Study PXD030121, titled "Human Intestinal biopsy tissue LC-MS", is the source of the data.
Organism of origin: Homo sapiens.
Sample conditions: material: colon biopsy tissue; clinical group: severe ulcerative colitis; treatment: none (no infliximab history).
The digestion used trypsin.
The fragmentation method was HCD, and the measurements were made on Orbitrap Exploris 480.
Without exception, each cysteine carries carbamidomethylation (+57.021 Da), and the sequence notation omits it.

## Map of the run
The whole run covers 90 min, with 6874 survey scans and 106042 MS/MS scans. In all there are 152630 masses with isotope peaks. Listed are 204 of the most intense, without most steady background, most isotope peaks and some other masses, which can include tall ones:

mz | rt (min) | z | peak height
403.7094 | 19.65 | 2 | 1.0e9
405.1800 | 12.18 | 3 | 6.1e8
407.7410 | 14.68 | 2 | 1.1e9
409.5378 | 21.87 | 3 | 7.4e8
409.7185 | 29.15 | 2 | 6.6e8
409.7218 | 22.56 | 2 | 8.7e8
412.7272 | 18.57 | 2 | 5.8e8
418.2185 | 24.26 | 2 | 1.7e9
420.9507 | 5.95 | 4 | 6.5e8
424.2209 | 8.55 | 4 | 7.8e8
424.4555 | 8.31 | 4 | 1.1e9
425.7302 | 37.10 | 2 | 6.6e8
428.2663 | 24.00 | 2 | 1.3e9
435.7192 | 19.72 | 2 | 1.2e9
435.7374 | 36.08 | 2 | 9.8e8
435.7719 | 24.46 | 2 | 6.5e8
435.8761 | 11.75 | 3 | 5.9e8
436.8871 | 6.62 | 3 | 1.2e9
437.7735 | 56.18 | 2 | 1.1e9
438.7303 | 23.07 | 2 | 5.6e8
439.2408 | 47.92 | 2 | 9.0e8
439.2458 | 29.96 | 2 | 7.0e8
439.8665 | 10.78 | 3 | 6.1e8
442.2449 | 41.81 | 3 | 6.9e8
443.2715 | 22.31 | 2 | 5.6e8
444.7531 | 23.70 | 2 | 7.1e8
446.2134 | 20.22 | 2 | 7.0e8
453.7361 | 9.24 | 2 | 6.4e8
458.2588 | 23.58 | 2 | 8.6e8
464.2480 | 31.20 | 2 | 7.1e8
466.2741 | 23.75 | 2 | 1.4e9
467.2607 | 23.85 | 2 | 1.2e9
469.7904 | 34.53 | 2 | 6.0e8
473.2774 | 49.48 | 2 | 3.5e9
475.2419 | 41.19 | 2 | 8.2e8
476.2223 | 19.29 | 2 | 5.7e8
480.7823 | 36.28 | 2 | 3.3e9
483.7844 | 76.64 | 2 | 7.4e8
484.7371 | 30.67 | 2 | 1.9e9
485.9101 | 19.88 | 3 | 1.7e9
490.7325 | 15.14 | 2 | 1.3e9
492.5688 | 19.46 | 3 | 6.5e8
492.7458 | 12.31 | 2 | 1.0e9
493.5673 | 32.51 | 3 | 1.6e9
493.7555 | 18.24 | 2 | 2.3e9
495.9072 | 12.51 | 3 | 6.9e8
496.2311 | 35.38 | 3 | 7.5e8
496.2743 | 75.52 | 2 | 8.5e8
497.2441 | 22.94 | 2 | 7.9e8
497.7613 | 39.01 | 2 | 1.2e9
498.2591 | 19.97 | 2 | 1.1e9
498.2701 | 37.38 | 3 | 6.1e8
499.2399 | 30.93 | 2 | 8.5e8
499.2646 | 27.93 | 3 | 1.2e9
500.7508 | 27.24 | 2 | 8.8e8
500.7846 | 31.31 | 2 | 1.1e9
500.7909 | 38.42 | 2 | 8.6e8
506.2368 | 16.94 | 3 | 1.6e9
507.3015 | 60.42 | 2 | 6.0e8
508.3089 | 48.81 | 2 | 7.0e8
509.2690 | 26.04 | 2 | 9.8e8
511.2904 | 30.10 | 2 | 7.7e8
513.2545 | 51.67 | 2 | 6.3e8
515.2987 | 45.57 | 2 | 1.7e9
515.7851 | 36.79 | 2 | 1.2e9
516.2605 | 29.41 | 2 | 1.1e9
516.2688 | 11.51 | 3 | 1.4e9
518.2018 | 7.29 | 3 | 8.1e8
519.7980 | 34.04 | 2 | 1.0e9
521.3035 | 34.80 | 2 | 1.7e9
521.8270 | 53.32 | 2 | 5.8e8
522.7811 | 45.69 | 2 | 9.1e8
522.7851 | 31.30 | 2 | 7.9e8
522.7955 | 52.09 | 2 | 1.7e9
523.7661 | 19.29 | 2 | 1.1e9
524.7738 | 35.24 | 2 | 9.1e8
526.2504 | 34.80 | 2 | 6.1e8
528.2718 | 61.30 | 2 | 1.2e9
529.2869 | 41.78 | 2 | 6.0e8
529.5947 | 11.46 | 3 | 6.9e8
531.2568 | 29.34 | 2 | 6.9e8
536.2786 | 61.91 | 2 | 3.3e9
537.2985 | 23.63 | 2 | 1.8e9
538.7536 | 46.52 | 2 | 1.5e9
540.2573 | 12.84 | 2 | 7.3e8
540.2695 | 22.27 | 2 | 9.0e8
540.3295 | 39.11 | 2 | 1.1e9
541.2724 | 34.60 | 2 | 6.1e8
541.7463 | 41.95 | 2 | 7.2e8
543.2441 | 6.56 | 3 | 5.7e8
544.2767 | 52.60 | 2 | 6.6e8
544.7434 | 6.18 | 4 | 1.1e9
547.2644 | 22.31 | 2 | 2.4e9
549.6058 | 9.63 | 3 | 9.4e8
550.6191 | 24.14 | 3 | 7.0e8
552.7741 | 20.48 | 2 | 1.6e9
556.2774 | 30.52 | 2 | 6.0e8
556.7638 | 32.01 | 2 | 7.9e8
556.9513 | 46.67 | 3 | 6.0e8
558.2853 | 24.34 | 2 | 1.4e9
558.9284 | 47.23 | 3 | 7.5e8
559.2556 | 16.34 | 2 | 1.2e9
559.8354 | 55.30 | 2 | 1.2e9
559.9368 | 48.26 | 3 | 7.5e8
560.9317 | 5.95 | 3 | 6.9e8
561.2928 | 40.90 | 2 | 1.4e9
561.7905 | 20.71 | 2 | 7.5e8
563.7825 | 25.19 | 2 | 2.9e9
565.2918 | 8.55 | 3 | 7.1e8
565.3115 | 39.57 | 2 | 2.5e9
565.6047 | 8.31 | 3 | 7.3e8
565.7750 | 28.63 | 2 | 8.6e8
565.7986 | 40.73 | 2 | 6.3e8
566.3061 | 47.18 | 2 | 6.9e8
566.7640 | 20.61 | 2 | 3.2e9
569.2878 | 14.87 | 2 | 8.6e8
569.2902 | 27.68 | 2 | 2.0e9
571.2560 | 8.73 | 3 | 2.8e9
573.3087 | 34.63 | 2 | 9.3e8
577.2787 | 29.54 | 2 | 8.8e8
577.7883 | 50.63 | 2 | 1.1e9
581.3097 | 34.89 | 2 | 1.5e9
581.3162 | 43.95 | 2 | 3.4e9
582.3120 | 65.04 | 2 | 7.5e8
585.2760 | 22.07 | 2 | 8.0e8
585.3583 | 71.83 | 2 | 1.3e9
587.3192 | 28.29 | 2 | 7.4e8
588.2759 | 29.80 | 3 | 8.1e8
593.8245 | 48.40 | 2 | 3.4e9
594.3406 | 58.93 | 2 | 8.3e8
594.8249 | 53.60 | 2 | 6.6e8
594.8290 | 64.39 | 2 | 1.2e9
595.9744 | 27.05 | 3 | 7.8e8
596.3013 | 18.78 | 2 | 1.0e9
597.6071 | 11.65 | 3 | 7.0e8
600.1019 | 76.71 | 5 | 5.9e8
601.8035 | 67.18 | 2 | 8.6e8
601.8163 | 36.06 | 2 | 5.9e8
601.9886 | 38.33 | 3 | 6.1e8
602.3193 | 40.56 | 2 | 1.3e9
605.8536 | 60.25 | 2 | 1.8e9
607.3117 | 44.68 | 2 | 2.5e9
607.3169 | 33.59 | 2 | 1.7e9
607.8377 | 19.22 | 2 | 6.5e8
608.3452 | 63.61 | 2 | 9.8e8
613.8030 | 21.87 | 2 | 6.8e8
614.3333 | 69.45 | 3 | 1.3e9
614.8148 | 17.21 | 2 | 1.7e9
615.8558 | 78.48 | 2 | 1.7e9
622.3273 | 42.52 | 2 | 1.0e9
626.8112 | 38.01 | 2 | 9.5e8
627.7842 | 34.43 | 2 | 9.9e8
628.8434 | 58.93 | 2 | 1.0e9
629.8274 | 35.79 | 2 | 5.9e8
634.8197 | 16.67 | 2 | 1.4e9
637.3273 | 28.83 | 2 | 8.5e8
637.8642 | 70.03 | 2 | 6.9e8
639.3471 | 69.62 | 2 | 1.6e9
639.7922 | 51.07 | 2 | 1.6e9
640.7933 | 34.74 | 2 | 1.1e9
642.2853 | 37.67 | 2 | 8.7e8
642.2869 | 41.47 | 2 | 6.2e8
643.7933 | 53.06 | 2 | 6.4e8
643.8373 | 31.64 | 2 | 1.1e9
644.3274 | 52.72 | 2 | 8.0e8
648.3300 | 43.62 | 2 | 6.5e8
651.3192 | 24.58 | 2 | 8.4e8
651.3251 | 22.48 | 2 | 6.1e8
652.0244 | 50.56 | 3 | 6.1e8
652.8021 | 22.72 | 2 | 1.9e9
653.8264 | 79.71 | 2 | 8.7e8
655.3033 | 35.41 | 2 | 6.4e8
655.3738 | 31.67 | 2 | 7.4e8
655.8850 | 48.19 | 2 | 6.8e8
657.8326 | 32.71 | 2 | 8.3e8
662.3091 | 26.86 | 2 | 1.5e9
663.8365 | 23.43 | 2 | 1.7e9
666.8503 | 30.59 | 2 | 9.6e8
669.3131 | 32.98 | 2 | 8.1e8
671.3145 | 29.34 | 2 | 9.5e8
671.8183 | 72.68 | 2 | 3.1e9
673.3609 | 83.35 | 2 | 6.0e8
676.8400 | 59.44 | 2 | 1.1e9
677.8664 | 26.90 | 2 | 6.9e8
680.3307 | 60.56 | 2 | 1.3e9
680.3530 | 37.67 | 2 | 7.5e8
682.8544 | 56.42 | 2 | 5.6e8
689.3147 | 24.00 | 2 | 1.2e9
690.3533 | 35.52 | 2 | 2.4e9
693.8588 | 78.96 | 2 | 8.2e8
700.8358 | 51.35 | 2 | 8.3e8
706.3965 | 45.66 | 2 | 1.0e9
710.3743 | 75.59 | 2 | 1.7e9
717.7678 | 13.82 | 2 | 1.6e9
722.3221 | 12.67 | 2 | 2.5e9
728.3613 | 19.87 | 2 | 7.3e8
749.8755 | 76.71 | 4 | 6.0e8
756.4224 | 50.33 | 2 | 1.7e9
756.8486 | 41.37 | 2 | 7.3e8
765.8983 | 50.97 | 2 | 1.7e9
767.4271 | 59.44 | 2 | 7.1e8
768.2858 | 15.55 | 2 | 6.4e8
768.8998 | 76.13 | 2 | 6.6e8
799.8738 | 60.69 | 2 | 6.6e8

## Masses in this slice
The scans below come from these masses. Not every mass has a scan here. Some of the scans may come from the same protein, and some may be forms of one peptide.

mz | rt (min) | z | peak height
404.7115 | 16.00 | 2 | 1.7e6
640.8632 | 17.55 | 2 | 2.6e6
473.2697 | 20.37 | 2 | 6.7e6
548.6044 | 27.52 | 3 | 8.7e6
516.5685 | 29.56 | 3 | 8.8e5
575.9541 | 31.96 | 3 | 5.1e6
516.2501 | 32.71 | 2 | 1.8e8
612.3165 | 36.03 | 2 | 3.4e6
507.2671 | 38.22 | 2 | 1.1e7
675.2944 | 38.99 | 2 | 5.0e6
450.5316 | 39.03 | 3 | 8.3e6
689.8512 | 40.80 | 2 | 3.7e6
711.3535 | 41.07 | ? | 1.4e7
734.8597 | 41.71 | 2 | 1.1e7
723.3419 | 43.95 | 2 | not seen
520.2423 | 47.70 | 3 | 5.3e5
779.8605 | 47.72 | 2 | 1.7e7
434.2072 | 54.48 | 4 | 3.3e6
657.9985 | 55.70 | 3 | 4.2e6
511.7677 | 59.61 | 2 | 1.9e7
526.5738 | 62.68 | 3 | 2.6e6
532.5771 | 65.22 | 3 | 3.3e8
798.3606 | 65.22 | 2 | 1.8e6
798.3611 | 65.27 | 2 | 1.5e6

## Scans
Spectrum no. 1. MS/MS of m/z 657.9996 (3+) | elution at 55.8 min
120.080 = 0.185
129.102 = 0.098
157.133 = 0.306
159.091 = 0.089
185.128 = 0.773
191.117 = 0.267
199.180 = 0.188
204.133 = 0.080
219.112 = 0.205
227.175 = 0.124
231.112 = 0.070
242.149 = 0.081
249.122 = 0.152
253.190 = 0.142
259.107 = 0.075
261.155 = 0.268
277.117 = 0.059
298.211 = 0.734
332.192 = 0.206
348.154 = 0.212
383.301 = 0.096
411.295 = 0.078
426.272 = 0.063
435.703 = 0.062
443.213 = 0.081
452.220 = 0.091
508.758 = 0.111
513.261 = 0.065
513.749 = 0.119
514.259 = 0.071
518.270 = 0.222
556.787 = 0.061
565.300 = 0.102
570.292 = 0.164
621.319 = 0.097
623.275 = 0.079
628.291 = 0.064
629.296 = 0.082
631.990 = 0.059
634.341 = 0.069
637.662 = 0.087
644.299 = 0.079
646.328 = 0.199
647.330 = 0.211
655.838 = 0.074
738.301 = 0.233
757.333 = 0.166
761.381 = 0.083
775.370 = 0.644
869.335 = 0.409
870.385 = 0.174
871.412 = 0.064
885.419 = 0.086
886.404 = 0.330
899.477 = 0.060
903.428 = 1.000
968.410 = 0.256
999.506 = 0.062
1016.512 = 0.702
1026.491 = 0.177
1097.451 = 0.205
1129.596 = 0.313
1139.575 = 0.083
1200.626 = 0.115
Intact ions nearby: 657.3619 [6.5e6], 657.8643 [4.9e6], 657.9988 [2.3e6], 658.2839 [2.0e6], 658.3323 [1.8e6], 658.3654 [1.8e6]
Sequence: EFGTNIK[Carbamyl]LGVIEDHSNR
Confidence: low, 40%
Lower-ranked matches: nothing close
Source protein: Endoplasmin (HSP90B1, P14625) (or a close relative), if the peptide is right
Annotation: 647.330 -> y11-NH3 2+, 120.080 -> imm. F, 1026.491 -> y9, 570.292 -> y10 2+, 249.122 -> a2, 513.749 -> y9 2+, 1139.575 -> y10, 644.299 -> b6-H2O, 259.107 -> b2-H2O, 655.838 -> y11 2+, 435.703 -> y7 2+, 277.117 -> b2

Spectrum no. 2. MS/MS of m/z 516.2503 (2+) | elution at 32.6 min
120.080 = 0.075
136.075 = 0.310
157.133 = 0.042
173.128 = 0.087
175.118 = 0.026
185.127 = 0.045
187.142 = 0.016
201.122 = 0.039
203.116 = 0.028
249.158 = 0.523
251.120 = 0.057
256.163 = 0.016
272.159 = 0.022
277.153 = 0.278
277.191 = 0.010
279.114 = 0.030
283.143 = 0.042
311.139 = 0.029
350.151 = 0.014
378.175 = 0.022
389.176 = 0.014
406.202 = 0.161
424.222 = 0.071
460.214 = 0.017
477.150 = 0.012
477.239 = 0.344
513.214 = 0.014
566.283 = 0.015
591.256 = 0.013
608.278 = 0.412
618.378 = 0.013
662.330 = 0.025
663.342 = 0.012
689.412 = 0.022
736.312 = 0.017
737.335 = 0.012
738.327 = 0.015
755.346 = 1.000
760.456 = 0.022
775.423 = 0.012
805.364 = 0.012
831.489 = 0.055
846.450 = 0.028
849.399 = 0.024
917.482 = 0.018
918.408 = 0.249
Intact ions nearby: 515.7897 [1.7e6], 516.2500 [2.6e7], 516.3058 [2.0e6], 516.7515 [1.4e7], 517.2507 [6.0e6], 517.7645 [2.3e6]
Sequence: IYFMAGSSR
Confidence: very high, 99%
Lower-ranked matches: nothing close
Source protein: Endoplasmin (HSP90B1, P14625)
Annotation: 755.346 -> y7, 249.158 -> a2, 608.278 -> y6, 477.239 -> y5, 136.075 -> imm. Y, 277.153 -> b2, 918.408 -> y8, 406.202 -> y4, 120.080 -> imm. F, 424.222 -> b3, 251.120 -> int(FM-CO), 283.143 -> int(YF-CO), 279.114 -> int(FM), 311.139 -> int(YF), 175.118 -> y1, 378.175 -> y7 2+, 460.214 -> y5-NH3, 513.214 -> int(YFMA), 350.151 -> int(FMA), 389.176 -> y4-NH3, 591.256 -> y6-NH3, 737.335 -> y7-H2O
Apparently also in the isolation window: SIAAATSALVK [z=2] - 201.122 -> b2, 272.159 -> b3, 618.378 -> y6, 689.412 -> y7, 760.456 -> y8, 831.489 -> y9

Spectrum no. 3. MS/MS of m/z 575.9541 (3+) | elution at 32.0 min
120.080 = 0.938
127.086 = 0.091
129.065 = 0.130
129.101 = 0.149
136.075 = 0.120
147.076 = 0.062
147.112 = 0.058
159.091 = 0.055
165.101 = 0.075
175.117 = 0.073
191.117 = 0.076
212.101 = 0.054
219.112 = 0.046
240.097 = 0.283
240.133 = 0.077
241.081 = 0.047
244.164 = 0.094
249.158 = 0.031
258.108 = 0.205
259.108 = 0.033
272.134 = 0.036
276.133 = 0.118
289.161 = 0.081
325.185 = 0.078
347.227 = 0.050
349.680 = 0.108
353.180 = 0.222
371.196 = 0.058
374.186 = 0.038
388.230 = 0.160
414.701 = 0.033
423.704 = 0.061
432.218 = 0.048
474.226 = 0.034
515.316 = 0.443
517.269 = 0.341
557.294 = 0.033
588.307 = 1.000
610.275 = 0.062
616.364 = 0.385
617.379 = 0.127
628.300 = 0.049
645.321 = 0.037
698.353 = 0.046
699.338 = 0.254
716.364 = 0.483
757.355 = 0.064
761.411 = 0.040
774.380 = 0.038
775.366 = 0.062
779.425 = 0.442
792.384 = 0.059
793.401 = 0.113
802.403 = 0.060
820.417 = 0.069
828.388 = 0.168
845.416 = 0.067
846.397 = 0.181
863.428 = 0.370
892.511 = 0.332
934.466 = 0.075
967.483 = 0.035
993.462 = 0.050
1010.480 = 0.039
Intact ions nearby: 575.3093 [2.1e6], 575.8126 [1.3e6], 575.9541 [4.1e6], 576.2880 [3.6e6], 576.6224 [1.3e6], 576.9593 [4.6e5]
Sequence: EKSEK[Carbamyl]FAFQAEVNR
Confidence: high, 85%
Lower-ranked matches: nothing close
Source protein: Endoplasmin (HSP90B1, P14625)
Annotation: 588.307 -> y5, 120.080 -> imm. F, 716.364 -> y6, 863.428 -> b7, 517.269 -> y4, 699.338 -> y6-NH3, 846.397 -> b7-NH3, 388.230 -> y3, 276.133 -> int(FQ), 349.680 -> y6-H2O 2+, 289.161 -> y2, 240.133 -> b2-H2O, 191.117 -> int(FA-CO), 934.466 -> y8, 175.117 -> y1, 845.416 -> b7-H2O, 775.366 -> b6-NH3, 423.704 -> b7-NH3 2+, 792.384 -> b6, 371.196 -> y3-NH3, 993.462 -> b8-NH3, 628.300 -> b5-NH3, 432.218 -> b7 2+, 698.353 -> y6-H2O, 219.112 -> int(FA), 1010.480 -> b8, 774.380 -> b6-H2O, 645.321 -> b5, 272.134 -> y2-NH3, 474.226 -> b4

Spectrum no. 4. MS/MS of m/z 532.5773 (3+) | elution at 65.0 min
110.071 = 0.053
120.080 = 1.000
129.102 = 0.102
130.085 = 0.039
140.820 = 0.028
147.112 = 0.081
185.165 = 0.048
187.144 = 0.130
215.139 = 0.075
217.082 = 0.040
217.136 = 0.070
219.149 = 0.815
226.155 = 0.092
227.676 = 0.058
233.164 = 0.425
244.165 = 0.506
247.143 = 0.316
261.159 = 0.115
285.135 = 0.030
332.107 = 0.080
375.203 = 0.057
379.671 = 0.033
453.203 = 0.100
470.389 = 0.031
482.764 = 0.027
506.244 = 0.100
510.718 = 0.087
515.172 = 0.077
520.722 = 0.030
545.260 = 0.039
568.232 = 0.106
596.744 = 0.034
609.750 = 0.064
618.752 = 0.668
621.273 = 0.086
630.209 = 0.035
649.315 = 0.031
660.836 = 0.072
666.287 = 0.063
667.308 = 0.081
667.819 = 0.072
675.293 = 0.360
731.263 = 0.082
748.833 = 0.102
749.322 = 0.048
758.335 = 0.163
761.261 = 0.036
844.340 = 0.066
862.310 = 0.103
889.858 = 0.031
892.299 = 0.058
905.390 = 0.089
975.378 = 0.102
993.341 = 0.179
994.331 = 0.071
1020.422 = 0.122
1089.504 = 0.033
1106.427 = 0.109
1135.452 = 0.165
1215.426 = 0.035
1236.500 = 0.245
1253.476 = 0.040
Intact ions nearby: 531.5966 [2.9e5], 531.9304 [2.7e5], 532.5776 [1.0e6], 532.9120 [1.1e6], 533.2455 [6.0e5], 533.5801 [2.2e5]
Sequence: VFITDDFHDMMPK
Confidence: very high, 99%
Lower-ranked matches: nothing close
Source protein: Endoplasmin (HSP90B1, P14625)
Annotation: 120.080 -> imm. F, 219.149 -> a2, 618.752 -> y10 2+, 244.165 -> y2, 233.164 -> int(FI-CO), 675.293 -> y11 2+, 247.143 -> b2, 1236.500 -> y10, 1135.452 -> y9, 758.335 -> y6, 187.144 -> int(IT-CO), 1020.422 -> y8, 261.159 -> int(FI), 568.232 -> y9 2+, 129.102 -> y1-H2O, 748.833 -> y12 2+, 453.203 -> y7 2+, 506.244 -> y4, 226.155 -> y2-H2O, 905.390 -> y7, 510.718 -> y8 2+, 621.273 -> y5, 147.112 -> y1, 332.107 -> int(TDD), 515.172 -> int(HDMM), 215.139 -> int(IT), 609.750 -> y10-H2O 2+, 666.287 -> y11-H2O 2+, 375.203 -> y3, 110.071 -> imm. H, 217.082 -> int(TD), 130.085 -> y1-NH3, 379.671 -> y6 2+, 285.135 -> int(FH)

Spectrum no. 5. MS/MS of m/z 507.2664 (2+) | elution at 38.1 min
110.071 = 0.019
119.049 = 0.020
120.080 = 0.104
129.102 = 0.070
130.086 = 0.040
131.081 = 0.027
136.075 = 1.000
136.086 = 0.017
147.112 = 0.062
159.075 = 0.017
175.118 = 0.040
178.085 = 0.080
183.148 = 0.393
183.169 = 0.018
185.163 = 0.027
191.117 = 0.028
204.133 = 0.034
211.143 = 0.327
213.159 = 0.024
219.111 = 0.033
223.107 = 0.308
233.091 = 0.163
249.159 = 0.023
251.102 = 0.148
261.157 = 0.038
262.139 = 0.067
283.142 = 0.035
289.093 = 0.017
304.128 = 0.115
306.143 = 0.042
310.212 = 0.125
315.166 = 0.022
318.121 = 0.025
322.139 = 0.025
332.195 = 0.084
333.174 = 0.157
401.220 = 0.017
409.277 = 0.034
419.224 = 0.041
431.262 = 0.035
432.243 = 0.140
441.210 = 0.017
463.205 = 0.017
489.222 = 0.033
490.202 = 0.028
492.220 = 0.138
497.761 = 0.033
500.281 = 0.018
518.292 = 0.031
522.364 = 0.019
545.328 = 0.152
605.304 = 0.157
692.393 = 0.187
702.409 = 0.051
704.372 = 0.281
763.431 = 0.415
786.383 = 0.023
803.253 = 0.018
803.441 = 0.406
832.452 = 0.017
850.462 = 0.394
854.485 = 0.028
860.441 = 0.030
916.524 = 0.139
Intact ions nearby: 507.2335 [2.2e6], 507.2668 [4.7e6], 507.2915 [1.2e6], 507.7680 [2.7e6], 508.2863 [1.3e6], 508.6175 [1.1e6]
Sequence: YSAFLVADK
Confidence: very high, 99%
Lower-ranked matches: nothing close
Source protein: Endoplasmin (HSP90B1, P14625)
Annotation: 136.075 -> imm. Y, 763.431 -> y7, 850.462 -> y8, 223.107 -> a2, 692.393 -> y6, 233.091 -> b2-H2O, 333.174 -> y3, 545.328 -> y5, 251.102 -> b2, 432.243 -> y4, 304.128 -> b3-H2O, 120.080 -> imm. F, 332.195 -> int(AFL), 129.102 -> y1-H2O, 262.139 -> y2, 147.112 -> y1, 306.143 -> int(SAF), 419.224 -> int(SAFL), 130.086 -> y1-NH3, 261.157 -> int(FL), 431.262 -> int(AFLV), 219.111 -> int(AF), 191.117 -> int(AF-CO), 185.163 -> int(LV-CO), 131.081 -> int(SA-CO), 322.139 -> b3, 213.159 -> int(LV), 315.166 -> y3-H2O, 159.075 -> int(SA), 832.452 -> y8-H2O

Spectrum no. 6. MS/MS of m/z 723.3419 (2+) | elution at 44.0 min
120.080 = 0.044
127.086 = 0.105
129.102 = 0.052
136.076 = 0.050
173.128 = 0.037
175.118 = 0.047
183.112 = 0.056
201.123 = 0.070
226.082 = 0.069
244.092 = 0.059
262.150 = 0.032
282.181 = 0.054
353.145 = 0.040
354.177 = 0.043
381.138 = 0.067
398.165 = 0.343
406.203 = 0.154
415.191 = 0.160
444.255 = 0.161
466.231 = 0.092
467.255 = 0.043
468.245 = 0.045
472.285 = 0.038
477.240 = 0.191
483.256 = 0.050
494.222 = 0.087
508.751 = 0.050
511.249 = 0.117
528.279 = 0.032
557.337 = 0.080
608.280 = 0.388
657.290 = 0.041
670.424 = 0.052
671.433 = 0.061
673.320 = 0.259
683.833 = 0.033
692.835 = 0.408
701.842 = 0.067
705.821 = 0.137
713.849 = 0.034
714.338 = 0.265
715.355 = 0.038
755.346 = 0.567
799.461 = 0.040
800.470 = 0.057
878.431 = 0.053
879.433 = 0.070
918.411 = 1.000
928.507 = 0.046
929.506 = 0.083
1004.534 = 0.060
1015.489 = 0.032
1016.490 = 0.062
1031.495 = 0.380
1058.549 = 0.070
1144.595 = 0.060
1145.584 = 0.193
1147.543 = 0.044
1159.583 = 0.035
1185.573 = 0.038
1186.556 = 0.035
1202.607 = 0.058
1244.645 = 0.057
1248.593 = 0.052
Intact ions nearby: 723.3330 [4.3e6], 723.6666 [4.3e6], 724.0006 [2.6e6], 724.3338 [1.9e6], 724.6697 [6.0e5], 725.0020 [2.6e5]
Against scan 2, this peptide measures about 414.18 Da heavier. Shared peaks include scan 2's y1, y4, y5, y6, y7 and y8.
Sequence: QDK[Carbamyl]IYFMAGSSR
Confidence: high, 90%
Lower-ranked matches: nothing close
Source protein: Endoplasmin (HSP90B1, P14625)
Annotation: 918.411 -> y8, 755.346 -> y7, 608.280 -> y6, 1031.495 -> y9, 398.165 -> b3-NH3, 714.338 -> parent-H2O 2+, 477.240 -> y5, 415.191 -> b3, 406.203 -> y4, 511.249 -> b4-NH3, 226.082 -> b2-H2O, 244.092 -> b2, 136.076 -> imm. Y, 175.118 -> y1, 120.080 -> imm. F, 1185.573 -> y10-NH3, 262.150 -> y2, 528.279 -> b4

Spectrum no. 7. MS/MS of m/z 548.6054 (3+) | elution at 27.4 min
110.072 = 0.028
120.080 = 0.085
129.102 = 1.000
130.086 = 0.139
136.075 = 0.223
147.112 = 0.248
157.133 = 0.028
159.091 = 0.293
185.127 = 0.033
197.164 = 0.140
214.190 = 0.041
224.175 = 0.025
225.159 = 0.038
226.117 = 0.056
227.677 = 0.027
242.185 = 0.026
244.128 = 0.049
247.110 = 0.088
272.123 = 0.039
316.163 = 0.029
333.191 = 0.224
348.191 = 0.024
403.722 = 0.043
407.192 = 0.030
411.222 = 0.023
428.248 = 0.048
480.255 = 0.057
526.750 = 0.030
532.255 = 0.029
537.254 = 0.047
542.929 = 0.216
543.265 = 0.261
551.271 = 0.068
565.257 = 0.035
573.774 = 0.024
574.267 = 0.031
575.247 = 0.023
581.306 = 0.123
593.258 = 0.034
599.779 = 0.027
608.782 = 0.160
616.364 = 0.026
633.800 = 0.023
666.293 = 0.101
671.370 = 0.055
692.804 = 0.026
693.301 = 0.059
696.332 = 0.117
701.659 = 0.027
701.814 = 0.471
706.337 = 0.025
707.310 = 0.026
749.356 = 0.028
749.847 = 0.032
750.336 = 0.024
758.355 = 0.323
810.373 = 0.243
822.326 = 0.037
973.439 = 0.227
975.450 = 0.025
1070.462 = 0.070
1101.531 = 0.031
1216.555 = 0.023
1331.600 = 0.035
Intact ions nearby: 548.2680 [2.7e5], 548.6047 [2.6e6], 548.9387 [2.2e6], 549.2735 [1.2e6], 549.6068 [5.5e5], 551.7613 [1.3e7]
Sequence: KIADDKYNDTFWK
Confidence: very high, 99%
Lower-ranked matches: nothing close
Source protein: Endoplasmin (HSP90B1, P14625)
Annotation: 129.102 -> y1-H2O, 701.814 -> y11 2+, 758.355 -> y12 2+, 159.091 -> imm. W, 543.265 -> parent-NH3 3+ isotope, 147.112 -> y1, 810.373 -> y6, 973.439 -> y7, 333.191 -> y2, 136.075 -> imm. Y, 542.929 -> parent-NH3 3+, 608.782 -> y9 2+, 130.086 -> y1-NH3, 581.306 -> y4, 696.332 -> y5, 666.293 -> y10 2+, 120.080 -> imm. F, 551.271 -> y8 2+, 693.301 -> y11-NH3 2+, 480.255 -> y3, 671.370 -> b6, 244.128 -> int(DK), 428.248 -> b4, 214.190 -> a2, 225.159 -> b2-NH3, 185.127 -> int(IA), 749.847 -> y12-NH3 2+, 1101.531 -> y8, 574.267 -> b10-NH3 2+, 407.192 -> int(DKY), 316.163 -> y2-NH3, 532.255 -> b9 2+, 749.356 -> b12 2+, 157.133 -> int(IA-CO), 599.779 -> y9-H2O 2+, 692.804 -> y11-H2O 2+, 242.185 -> b2, 224.175 -> b2-H2O, 573.774 -> b10-H2O 2+, 411.222 -> b4-NH3, 1216.555 -> y9

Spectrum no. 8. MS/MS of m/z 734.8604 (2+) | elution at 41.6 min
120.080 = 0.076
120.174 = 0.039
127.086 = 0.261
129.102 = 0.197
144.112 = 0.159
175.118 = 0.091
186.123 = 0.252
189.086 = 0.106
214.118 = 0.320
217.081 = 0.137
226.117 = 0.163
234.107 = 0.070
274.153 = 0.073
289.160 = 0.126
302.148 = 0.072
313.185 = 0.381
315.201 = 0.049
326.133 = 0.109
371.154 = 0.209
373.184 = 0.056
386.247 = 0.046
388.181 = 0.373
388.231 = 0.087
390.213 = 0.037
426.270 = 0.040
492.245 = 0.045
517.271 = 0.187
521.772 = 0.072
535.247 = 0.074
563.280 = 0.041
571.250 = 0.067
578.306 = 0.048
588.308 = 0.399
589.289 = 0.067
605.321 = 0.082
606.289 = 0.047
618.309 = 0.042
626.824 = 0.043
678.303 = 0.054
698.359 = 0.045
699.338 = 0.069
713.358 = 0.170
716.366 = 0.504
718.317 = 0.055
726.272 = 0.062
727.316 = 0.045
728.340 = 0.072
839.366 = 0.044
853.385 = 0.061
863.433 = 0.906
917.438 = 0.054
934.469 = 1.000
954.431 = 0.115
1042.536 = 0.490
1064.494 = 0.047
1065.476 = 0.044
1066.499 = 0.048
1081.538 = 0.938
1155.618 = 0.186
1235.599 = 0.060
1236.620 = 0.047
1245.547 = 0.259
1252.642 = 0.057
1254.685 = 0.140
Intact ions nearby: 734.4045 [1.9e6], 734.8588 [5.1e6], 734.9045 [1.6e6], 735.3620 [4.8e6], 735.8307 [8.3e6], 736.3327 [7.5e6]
Compared with scan 3, the neutral mass is about 257.13 Da lighter. Recurring here: scan 3's y1, y2, y3, y4, y5, y6 and y8. Shifted by that mass: scan 3's b5 to 388.181 (b3 here), b6 to 535.247 (b4 here), b7 to 606.289 (b5 here).
Sequence: SEK[Carbamyl]FAFQAEVNR
Confidence: high, 90%
Lower-ranked matches: nothing close
Source protein: Endoplasmin (HSP90B1, P14625)
Annotation: 934.469 -> y8, 1081.538 -> y9, 863.433 -> y7, 716.366 -> y6, 588.308 -> y5, 388.181 -> b3, 214.118 -> int(VN), 186.123 -> int(VN-CO), 371.154 -> b3-NH3, 517.271 -> y4, 217.081 -> b2, 289.160 -> y2, 189.086 -> a2, 175.118 -> y1, 388.231 -> y3, 120.080 -> imm. F, 535.247 -> b4, 699.338 -> y6-NH3, 1252.642 -> y10, 917.438 -> y8-NH3, 606.289 -> b5, 698.359 -> y6-H2O, 626.824 -> y10 2+, 618.309 -> y10-NH3 2+, 390.213 -> int(K[Carbamyl]FA)

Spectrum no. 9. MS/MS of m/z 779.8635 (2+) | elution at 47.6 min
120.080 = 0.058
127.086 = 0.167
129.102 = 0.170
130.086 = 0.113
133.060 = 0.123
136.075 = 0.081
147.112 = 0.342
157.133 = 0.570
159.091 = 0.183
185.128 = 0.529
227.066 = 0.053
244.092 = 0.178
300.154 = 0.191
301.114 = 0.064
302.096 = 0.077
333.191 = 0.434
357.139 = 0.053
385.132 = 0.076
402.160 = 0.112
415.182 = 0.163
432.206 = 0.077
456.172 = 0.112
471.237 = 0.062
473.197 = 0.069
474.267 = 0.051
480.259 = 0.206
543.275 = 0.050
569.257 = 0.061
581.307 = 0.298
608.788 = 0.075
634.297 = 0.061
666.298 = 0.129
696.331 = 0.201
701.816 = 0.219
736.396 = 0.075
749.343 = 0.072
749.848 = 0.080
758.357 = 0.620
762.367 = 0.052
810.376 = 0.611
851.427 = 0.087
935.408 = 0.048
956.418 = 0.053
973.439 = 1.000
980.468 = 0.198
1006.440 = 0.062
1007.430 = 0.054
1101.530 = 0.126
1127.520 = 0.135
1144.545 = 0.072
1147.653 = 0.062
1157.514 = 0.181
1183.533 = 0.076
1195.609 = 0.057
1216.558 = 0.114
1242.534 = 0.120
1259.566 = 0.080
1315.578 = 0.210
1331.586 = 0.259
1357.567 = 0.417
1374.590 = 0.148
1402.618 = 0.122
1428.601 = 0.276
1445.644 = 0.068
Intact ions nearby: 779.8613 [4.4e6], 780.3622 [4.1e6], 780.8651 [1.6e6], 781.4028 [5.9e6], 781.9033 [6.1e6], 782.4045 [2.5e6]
Against scan 7, this peptide measures about 85.08 Da lighter. Shared peaks include that scan's y1, y2, y3, y4, y5, y6 and y7.
Sequence: IADDK[Carbamyl]YNDTFWK
Confidence: high, 90%
Lower-ranked matches: nothing close
Source protein: Endoplasmin (HSP90B1, P14625)
Annotation: 973.439 -> y7, 810.376 -> y6, 157.133 -> a2, 185.128 -> b2, 333.191 -> y2, 1357.567 -> y10-NH3, 147.112 -> y1, 581.307 -> y4, 1428.601 -> y11-NH3, 480.259 -> y3, 696.331 -> y5, 300.154 -> b3, 159.091 -> imm. W, 129.102 -> y1-H2O, 415.182 -> b4, 1374.590 -> y10, 1127.520 -> y8-NH3, 1242.534 -> y9-NH3, 130.086 -> y1-NH3, 402.160 -> int(DDK[Carbamyl]), 136.075 -> imm. Y, 1259.566 -> y9, 302.096 -> int(ADD), 749.343 -> b6, 1144.545 -> y8, 473.197 -> int(ADDK[Carbamyl]), 569.257 -> b5-NH3, 120.080 -> imm. F, 956.418 -> y7-NH3

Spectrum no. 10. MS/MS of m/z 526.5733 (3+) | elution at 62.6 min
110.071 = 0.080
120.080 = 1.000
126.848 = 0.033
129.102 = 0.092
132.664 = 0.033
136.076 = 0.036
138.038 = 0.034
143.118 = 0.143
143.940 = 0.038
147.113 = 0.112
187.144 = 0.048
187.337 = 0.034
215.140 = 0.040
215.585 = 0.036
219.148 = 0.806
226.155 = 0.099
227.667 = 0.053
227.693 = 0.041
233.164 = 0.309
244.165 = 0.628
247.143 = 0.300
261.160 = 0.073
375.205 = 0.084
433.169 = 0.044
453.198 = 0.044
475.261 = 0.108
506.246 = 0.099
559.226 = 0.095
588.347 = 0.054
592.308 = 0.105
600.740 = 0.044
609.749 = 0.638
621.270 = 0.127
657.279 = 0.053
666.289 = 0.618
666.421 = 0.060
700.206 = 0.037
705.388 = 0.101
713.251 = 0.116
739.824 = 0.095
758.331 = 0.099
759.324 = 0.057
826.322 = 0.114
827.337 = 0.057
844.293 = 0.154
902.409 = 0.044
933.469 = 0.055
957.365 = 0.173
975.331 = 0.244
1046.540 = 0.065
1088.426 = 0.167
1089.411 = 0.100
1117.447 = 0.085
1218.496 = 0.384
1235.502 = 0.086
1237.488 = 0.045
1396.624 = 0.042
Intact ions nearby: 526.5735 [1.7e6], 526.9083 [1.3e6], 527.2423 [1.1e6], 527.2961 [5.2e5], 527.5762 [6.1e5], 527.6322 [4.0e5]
Sequence: VFITD[Dehydrated]DFHDMMPK
Confidence: low, 45%
Lower-ranked matches: VFITDD[Dehydrated]FHDMMPK (low, 45%)
Source protein: Endoplasmin (HSP90B1, P14625)
Annotation (best match): 120.080 -> imm. F, 219.148 -> a2, 609.749 -> y10 2+, 244.165 -> y2, 666.289 -> y11 2+, 1218.496 -> y10, 233.164 -> int(FI-CO), 247.143 -> b2, 621.270 -> y5, 147.113 -> y1, 506.246 -> y4, 226.155 -> y2-H2O, 758.331 -> y6, 559.226 -> y9 2+, 739.824 -> y12 2+, 129.102 -> y1-H2O, 1117.447 -> y9, 375.205 -> y3, 110.071 -> imm. H, 261.160 -> int(FI), 657.279 -> y11-H2O 2+, 187.144 -> int(IT-CO), 600.740 -> y10-H2O 2+, 453.198 -> y7 2+, 215.140 -> int(IT)

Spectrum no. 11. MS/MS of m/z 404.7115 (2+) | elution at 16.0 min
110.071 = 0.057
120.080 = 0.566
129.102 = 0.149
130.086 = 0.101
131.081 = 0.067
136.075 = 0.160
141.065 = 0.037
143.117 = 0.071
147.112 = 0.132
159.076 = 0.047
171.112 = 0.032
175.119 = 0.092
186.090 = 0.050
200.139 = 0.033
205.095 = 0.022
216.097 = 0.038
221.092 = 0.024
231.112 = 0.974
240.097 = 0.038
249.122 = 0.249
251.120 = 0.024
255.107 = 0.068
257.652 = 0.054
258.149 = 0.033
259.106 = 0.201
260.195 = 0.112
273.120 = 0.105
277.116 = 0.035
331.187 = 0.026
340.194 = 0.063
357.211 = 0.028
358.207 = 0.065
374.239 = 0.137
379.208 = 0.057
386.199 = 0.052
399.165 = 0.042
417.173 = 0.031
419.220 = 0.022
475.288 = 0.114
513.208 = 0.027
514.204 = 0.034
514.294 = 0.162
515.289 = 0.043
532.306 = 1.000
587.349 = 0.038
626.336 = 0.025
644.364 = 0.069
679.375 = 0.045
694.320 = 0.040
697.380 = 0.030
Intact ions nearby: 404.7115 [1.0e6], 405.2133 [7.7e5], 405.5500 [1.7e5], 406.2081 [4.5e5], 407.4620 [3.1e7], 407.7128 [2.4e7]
Sequence: EFGTNIK
Confidence: very high, 99%
Lower-ranked matches: nothing close
Source protein: Endoplasmin (HSP90B1, P14625) (or a close relative)
Annotation: 532.306 -> y5, 120.080 -> imm. F, 249.122 -> a2, 259.106 -> b2-H2O, 514.294 -> y5-H2O, 129.102 -> y1-H2O, 374.239 -> y3, 147.112 -> y1, 475.288 -> y4, 260.195 -> y2, 273.120 -> int(GTN), 130.086 -> y1-NH3, 255.107 -> int(GTN-H2O), 131.081 -> int(GT-CO), 340.194 -> y6 2+, 257.652 -> y5-H2O 2+, 386.199 -> int(GTNI), 159.076 -> int(GT), 679.375 -> y6, 216.097 -> int(TN), 141.065 -> int(GT-H2O), 277.116 -> b2, 417.173 -> b4-H2O, 357.211 -> y3-NH3, 331.187 -> y6-H2O 2+, 205.095 -> int(FG)

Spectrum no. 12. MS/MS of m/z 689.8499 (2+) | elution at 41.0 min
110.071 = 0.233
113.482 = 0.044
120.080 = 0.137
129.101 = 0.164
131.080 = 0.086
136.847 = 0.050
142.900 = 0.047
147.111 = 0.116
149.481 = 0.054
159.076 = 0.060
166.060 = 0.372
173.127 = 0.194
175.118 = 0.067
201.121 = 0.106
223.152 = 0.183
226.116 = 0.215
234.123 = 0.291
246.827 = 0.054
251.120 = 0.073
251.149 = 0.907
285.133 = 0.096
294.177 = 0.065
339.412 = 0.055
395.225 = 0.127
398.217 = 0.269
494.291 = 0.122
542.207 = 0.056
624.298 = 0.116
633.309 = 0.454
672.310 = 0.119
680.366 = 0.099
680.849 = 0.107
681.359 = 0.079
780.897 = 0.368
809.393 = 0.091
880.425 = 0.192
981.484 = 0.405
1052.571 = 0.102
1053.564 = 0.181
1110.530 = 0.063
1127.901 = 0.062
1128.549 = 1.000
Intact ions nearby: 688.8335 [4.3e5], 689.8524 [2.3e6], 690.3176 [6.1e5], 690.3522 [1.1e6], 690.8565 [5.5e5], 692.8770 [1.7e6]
Sequence: IHFTAEGEVTFK
Confidence: very high, 99%
Lower-ranked matches: nothing close
Source protein: Endoplasmin (HSP90B1, P14625) (or a close relative)
Annotation: 1128.549 -> y10, 251.149 -> b2, 633.309 -> y11 2+, 981.484 -> y9, 398.217 -> b3, 110.071 -> imm. H, 173.127 -> int(VT-CO), 880.425 -> y8, 223.152 -> a2, 129.101 -> y1-H2O, 120.080 -> imm. F, 395.225 -> y3, 494.291 -> y4, 147.111 -> y1, 624.298 -> y11-H2O 2+, 680.849 -> parent-H2O 2+, 201.121 -> int(VT), 680.366 -> y6, 285.133 -> int(HF), 809.393 -> y7, 294.177 -> y2, 1110.530 -> y10-H2O

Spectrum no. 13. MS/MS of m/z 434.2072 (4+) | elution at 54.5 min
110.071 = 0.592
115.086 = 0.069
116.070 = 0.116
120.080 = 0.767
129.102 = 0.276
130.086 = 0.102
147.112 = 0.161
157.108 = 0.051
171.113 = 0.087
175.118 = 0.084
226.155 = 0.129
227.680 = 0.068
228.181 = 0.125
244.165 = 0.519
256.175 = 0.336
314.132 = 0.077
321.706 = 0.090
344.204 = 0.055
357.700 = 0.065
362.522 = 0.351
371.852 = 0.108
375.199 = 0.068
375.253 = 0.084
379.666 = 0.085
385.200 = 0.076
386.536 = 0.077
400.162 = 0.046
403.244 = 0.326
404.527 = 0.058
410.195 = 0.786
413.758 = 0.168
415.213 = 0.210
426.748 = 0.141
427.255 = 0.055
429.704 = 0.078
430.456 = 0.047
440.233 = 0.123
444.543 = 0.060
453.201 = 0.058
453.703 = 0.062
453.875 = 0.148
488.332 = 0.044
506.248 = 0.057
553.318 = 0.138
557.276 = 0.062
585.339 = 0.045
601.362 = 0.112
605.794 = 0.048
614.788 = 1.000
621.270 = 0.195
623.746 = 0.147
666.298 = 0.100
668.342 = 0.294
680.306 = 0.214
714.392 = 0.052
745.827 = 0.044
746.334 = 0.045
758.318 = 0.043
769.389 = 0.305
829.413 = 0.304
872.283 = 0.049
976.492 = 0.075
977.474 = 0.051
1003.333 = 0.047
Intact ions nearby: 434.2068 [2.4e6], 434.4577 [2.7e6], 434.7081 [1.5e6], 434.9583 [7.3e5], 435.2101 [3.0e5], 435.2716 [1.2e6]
Sequence: RVFIT[Dehydrated]DDFHDMMPK
Confidence: low, 50%
Lower-ranked matches: RVFITD[Dehydrated]DFHDMMPK (very low, 35%); RVFITDD[Dehydrated]FHDMMPK (very low, 5%)
Source protein: Endoplasmin (HSP90B1, P14625)
Annotation (best match): 614.788 -> b10 2+, 410.195 -> b10 3+, 120.080 -> b2-NH3 2+, 110.071 -> imm. H, 244.165 -> y2, 256.175 -> b2, 403.244 -> b3, 829.413 -> b7, 129.102 -> y1-H2O, 680.306 -> b11 2+, 415.213 -> b7 2+, 621.270 -> y5, 147.112 -> y1, 453.875 -> b11 3+, 226.155 -> y2-H2O, 228.181 -> a2, 371.852 -> b9 3+, 130.086 -> y1-NH3, 666.298 -> y11 2+, 379.666 -> y6 2+, 375.253 -> a3, 429.704 -> parent-H2O 4+, 976.492 -> b8, 375.199 -> y3, 357.700 -> b6 2+, 453.703 -> y7 2+ isotope, 557.276 -> b9 2+, 453.201 -> y7 2+, 506.248 -> y4, 714.392 -> b6, 605.794 -> b10-H2O 2+, 400.162 -> int(DFH), 746.334 -> b12 2+ isotope, 745.827 -> b12 2+, 758.318 -> y6

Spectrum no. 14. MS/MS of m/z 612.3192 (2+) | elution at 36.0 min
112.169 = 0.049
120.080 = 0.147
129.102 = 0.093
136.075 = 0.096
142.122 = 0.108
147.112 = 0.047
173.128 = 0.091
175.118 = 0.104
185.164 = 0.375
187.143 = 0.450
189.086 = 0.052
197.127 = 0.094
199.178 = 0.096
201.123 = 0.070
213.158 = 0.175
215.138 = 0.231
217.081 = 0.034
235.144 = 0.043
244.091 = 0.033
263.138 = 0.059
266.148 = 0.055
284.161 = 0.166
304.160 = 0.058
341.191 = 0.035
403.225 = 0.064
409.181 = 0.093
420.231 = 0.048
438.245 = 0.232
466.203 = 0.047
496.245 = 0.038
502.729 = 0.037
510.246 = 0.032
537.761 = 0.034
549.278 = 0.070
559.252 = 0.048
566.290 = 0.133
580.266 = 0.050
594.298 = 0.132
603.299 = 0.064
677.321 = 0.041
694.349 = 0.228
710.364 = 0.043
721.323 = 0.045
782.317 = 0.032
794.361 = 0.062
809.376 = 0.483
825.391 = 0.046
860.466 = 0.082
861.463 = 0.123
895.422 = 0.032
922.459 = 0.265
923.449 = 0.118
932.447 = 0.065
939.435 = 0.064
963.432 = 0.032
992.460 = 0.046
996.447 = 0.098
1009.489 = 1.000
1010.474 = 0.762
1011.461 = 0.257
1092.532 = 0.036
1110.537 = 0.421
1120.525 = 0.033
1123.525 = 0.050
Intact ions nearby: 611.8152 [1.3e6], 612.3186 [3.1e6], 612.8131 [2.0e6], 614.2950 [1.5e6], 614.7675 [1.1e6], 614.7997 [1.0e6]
Sequence: ITSLDQYVER
Confidence: high, 90%
Lower-ranked matches: nothing close
Source protein: Endoplasmin (HSP90B1, P14625)
Annotation: 1009.489 -> y8, 809.376 -> y6, 187.143 -> a2, 1110.537 -> y9, 922.459 -> y7, 215.138 -> b2, 694.349 -> y5, 284.161 -> b3-H2O, 566.290 -> y4, 175.118 -> y1, 136.075 -> imm. Y, 197.127 -> b2-H2O, 173.128 -> int(SL-CO), 201.123 -> int(SL), 403.225 -> y3, 263.138 -> int(YV), 304.160 -> y2, 189.086 -> int(TS), 992.460 -> y8-NH3, 235.144 -> int(YV-CO), 677.321 -> y5-NH3, 496.245 -> y8-H2O 2+, 1092.532 -> y9-H2O, 244.091 -> int(DQ)

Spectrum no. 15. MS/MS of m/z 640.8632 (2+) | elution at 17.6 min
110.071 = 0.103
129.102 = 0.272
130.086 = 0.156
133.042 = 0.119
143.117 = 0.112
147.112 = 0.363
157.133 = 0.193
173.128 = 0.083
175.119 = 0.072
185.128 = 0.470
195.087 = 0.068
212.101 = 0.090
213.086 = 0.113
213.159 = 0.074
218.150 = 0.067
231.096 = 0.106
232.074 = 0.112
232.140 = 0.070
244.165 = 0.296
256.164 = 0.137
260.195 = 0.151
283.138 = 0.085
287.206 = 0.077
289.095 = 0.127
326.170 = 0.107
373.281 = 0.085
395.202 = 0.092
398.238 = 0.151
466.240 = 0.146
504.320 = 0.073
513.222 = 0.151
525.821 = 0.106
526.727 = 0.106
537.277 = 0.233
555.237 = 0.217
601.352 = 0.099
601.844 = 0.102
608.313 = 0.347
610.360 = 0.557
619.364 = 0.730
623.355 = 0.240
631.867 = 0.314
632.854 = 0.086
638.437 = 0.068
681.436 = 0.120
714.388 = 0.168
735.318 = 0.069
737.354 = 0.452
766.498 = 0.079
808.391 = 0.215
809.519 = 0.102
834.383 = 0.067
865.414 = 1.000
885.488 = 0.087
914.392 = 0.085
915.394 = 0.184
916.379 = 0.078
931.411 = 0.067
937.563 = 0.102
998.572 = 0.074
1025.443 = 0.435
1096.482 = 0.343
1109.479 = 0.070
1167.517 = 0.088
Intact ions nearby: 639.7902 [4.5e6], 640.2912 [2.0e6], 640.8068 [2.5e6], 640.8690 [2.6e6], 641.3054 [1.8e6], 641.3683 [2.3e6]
Sequence: ETLQQHK[Carbamyl]LLK
Confidence: high, 85%
Lower-ranked matches: nothing close
Source protein: Endoplasmin (HSP90B1, P14625) (or a close relative)
Annotation: 737.354 -> b6, 147.112 -> y1, 631.867 -> parent-H2O 2+, 129.102 -> y1-H2O, 130.086 -> y1-NH3, 260.195 -> y2, 681.436 -> y5, 213.086 -> b2-H2O, 326.170 -> b3-H2O, 231.096 -> b2, 525.821 -> y8 2+, 110.071 -> imm. H, 937.563 -> y7, 373.281 -> y3

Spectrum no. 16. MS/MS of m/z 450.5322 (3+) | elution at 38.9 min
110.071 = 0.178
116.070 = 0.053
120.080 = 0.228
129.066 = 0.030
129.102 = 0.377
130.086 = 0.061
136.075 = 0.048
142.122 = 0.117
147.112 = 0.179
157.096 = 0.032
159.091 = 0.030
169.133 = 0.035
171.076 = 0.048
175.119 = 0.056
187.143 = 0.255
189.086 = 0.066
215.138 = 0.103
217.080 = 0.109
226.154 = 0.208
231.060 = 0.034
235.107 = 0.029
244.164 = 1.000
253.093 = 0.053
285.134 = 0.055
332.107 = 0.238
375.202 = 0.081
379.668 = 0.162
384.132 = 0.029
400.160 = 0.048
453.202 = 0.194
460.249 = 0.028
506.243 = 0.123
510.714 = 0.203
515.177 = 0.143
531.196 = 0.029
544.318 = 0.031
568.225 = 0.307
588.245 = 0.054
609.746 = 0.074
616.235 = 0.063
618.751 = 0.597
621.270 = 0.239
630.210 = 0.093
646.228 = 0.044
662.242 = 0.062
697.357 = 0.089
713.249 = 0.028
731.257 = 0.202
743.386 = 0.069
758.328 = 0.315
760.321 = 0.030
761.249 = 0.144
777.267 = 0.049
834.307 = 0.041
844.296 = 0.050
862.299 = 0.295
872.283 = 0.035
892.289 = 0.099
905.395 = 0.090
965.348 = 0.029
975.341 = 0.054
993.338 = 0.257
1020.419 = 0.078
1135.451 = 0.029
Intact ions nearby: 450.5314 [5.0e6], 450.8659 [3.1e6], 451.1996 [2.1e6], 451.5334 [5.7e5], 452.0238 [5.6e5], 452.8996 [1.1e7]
Compared with scan 4, this peptide measures about 246.14 Da lighter. Recurring here: scan 4's y6 2+, y7, y7 2+, y8, y8 2+, y9, y9 2+ and y10 2+.
Sequence: ITDDFHDMMPK
Confidence: very high, 99%
Lower-ranked matches: nothing close
Source protein: Endoplasmin (HSP90B1, P14625)
Annotation: 244.164 -> y2, 618.751 -> y10 2+, 129.102 -> y1-H2O, 758.328 -> y6, 568.225 -> y9 2+, 187.143 -> a2, 621.270 -> y5, 332.107 -> int(TDD), 120.080 -> imm. F, 226.154 -> y2-H2O, 510.714 -> y8 2+, 453.202 -> y7 2+, 147.112 -> y1, 110.071 -> imm. H, 379.668 -> y6 2+, 506.243 -> y4, 217.080 -> int(TD), 215.138 -> b2, 905.395 -> y7, 375.202 -> y3, 1020.419 -> y8, 609.746 -> y10-H2O 2+, 189.086 -> int(TD-CO), 130.086 -> y1-NH3, 285.134 -> int(FH), 253.093 -> int(HD), 400.160 -> int(DFH), 231.060 -> int(DD), 1135.451 -> y9, 531.196 -> int(FHDM), 384.132 -> int(HDM)

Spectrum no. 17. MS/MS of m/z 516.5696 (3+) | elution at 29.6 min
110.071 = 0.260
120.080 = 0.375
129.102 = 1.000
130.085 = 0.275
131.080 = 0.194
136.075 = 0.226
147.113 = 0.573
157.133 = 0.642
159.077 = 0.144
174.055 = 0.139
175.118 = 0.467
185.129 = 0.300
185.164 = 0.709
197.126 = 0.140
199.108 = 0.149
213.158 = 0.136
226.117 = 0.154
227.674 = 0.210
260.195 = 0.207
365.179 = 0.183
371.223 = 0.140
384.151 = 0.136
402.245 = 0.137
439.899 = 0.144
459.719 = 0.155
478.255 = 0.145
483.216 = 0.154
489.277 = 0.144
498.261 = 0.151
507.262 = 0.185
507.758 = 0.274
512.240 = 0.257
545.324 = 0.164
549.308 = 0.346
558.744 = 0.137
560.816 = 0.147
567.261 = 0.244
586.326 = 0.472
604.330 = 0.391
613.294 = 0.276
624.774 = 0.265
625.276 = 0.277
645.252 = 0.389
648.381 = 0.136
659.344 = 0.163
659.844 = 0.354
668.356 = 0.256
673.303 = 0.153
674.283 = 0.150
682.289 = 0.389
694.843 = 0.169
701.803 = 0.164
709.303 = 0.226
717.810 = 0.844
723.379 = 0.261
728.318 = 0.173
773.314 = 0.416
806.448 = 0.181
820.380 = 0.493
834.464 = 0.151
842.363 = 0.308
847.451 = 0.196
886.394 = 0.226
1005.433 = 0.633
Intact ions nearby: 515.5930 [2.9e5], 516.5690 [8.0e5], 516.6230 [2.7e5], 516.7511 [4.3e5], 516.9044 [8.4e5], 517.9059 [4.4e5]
Sequence: IADDKYNDTFW[Dioxidation]K
Confidence: high, 90%
Lower-ranked matches: nothing close
Source protein: Endoplasmin (HSP90B1, P14625)
Annotation: 129.102 -> y1-H2O, 717.810 -> y11 2+, 157.133 -> a2, 1005.433 -> y7, 147.113 -> y1, 820.380 -> b7, 682.289 -> y10 2+, 120.080 -> imm. F, 842.363 -> y6, 185.129 -> b2, 625.276 -> y9 2+ isotope, 613.294 -> y4, 130.085 -> y1-NH3, 624.774 -> y9 2+, 512.240 -> y3, 567.261 -> y8 2+, 136.075 -> imm. Y, 709.303 -> y11-NH3 2+, 365.179 -> y2, 728.318 -> y5, 558.744 -> y8-NH3 2+

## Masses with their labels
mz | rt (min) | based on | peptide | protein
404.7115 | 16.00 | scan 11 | EFGTNIK | HSP90B1 (or a close relative)
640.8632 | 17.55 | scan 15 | ETLQQHK[Carbamyl]LLK | HSP90B1 (or a close relative)
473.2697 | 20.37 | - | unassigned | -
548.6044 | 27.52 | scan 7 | KIADDKYNDTFWK | HSP90B1
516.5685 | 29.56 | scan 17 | IADDKYNDTFW[Dioxidation]K | HSP90B1
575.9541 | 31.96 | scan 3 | EKSEK[Carbamyl]FAFQAEVNR | HSP90B1
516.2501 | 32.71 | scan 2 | IYFMAGSSR | HSP90B1
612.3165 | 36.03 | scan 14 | ITSLDQYVER | HSP90B1
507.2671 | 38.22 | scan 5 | YSAFLVADK | HSP90B1
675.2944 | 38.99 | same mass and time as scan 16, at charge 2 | ITDDFHDMMPK | HSP90B1
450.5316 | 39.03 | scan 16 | ITDDFHDMMPK | HSP90B1
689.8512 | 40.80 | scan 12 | IHFTAEGEVTFK | HSP90B1 (or a close relative)
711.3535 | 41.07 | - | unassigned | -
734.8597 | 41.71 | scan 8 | SEK[Carbamyl]FAFQAEVNR | HSP90B1
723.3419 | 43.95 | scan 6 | QDK[Carbamyl]IYFMAGSSR | HSP90B1
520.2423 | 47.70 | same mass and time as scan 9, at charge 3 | IADDK[Carbamyl]YNDTFWK | HSP90B1
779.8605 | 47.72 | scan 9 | IADDK[Carbamyl]YNDTFWK | HSP90B1
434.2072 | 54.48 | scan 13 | RVFIT[Dehydrated]DDFHDMMPK (site uncertain) | HSP90B1
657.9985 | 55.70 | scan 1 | EFGTNIK[Carbamyl]LGVIEDHSNR (only a guess) | HSP90B1 (or a close relative), if the peptide is right
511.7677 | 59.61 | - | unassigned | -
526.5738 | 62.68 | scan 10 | VFITD[Dehydrated]DFHDMMPK (site uncertain) | HSP90B1
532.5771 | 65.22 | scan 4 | VFITDDFHDMMPK | HSP90B1
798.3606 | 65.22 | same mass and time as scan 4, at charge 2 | VFITDDFHDMMPK | HSP90B1
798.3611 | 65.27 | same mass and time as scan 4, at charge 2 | VFITDDFHDMMPK | HSP90B1

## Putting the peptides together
- Scans 2, 3, 4, 5, 6, 7, 8, 9, 10, 11, 12, 13, 14, 15, 16 and 17: 14 peptides of Endoplasmin (HSP90B1, P14625). These scans cover residues 71-84, 200-208, 373-384, 415-428, 449-458, 474-493, 521-530 and 535-546 of its 803 residues. 3 of the peptides could also come from a close relative. Scan 1 may belong here too.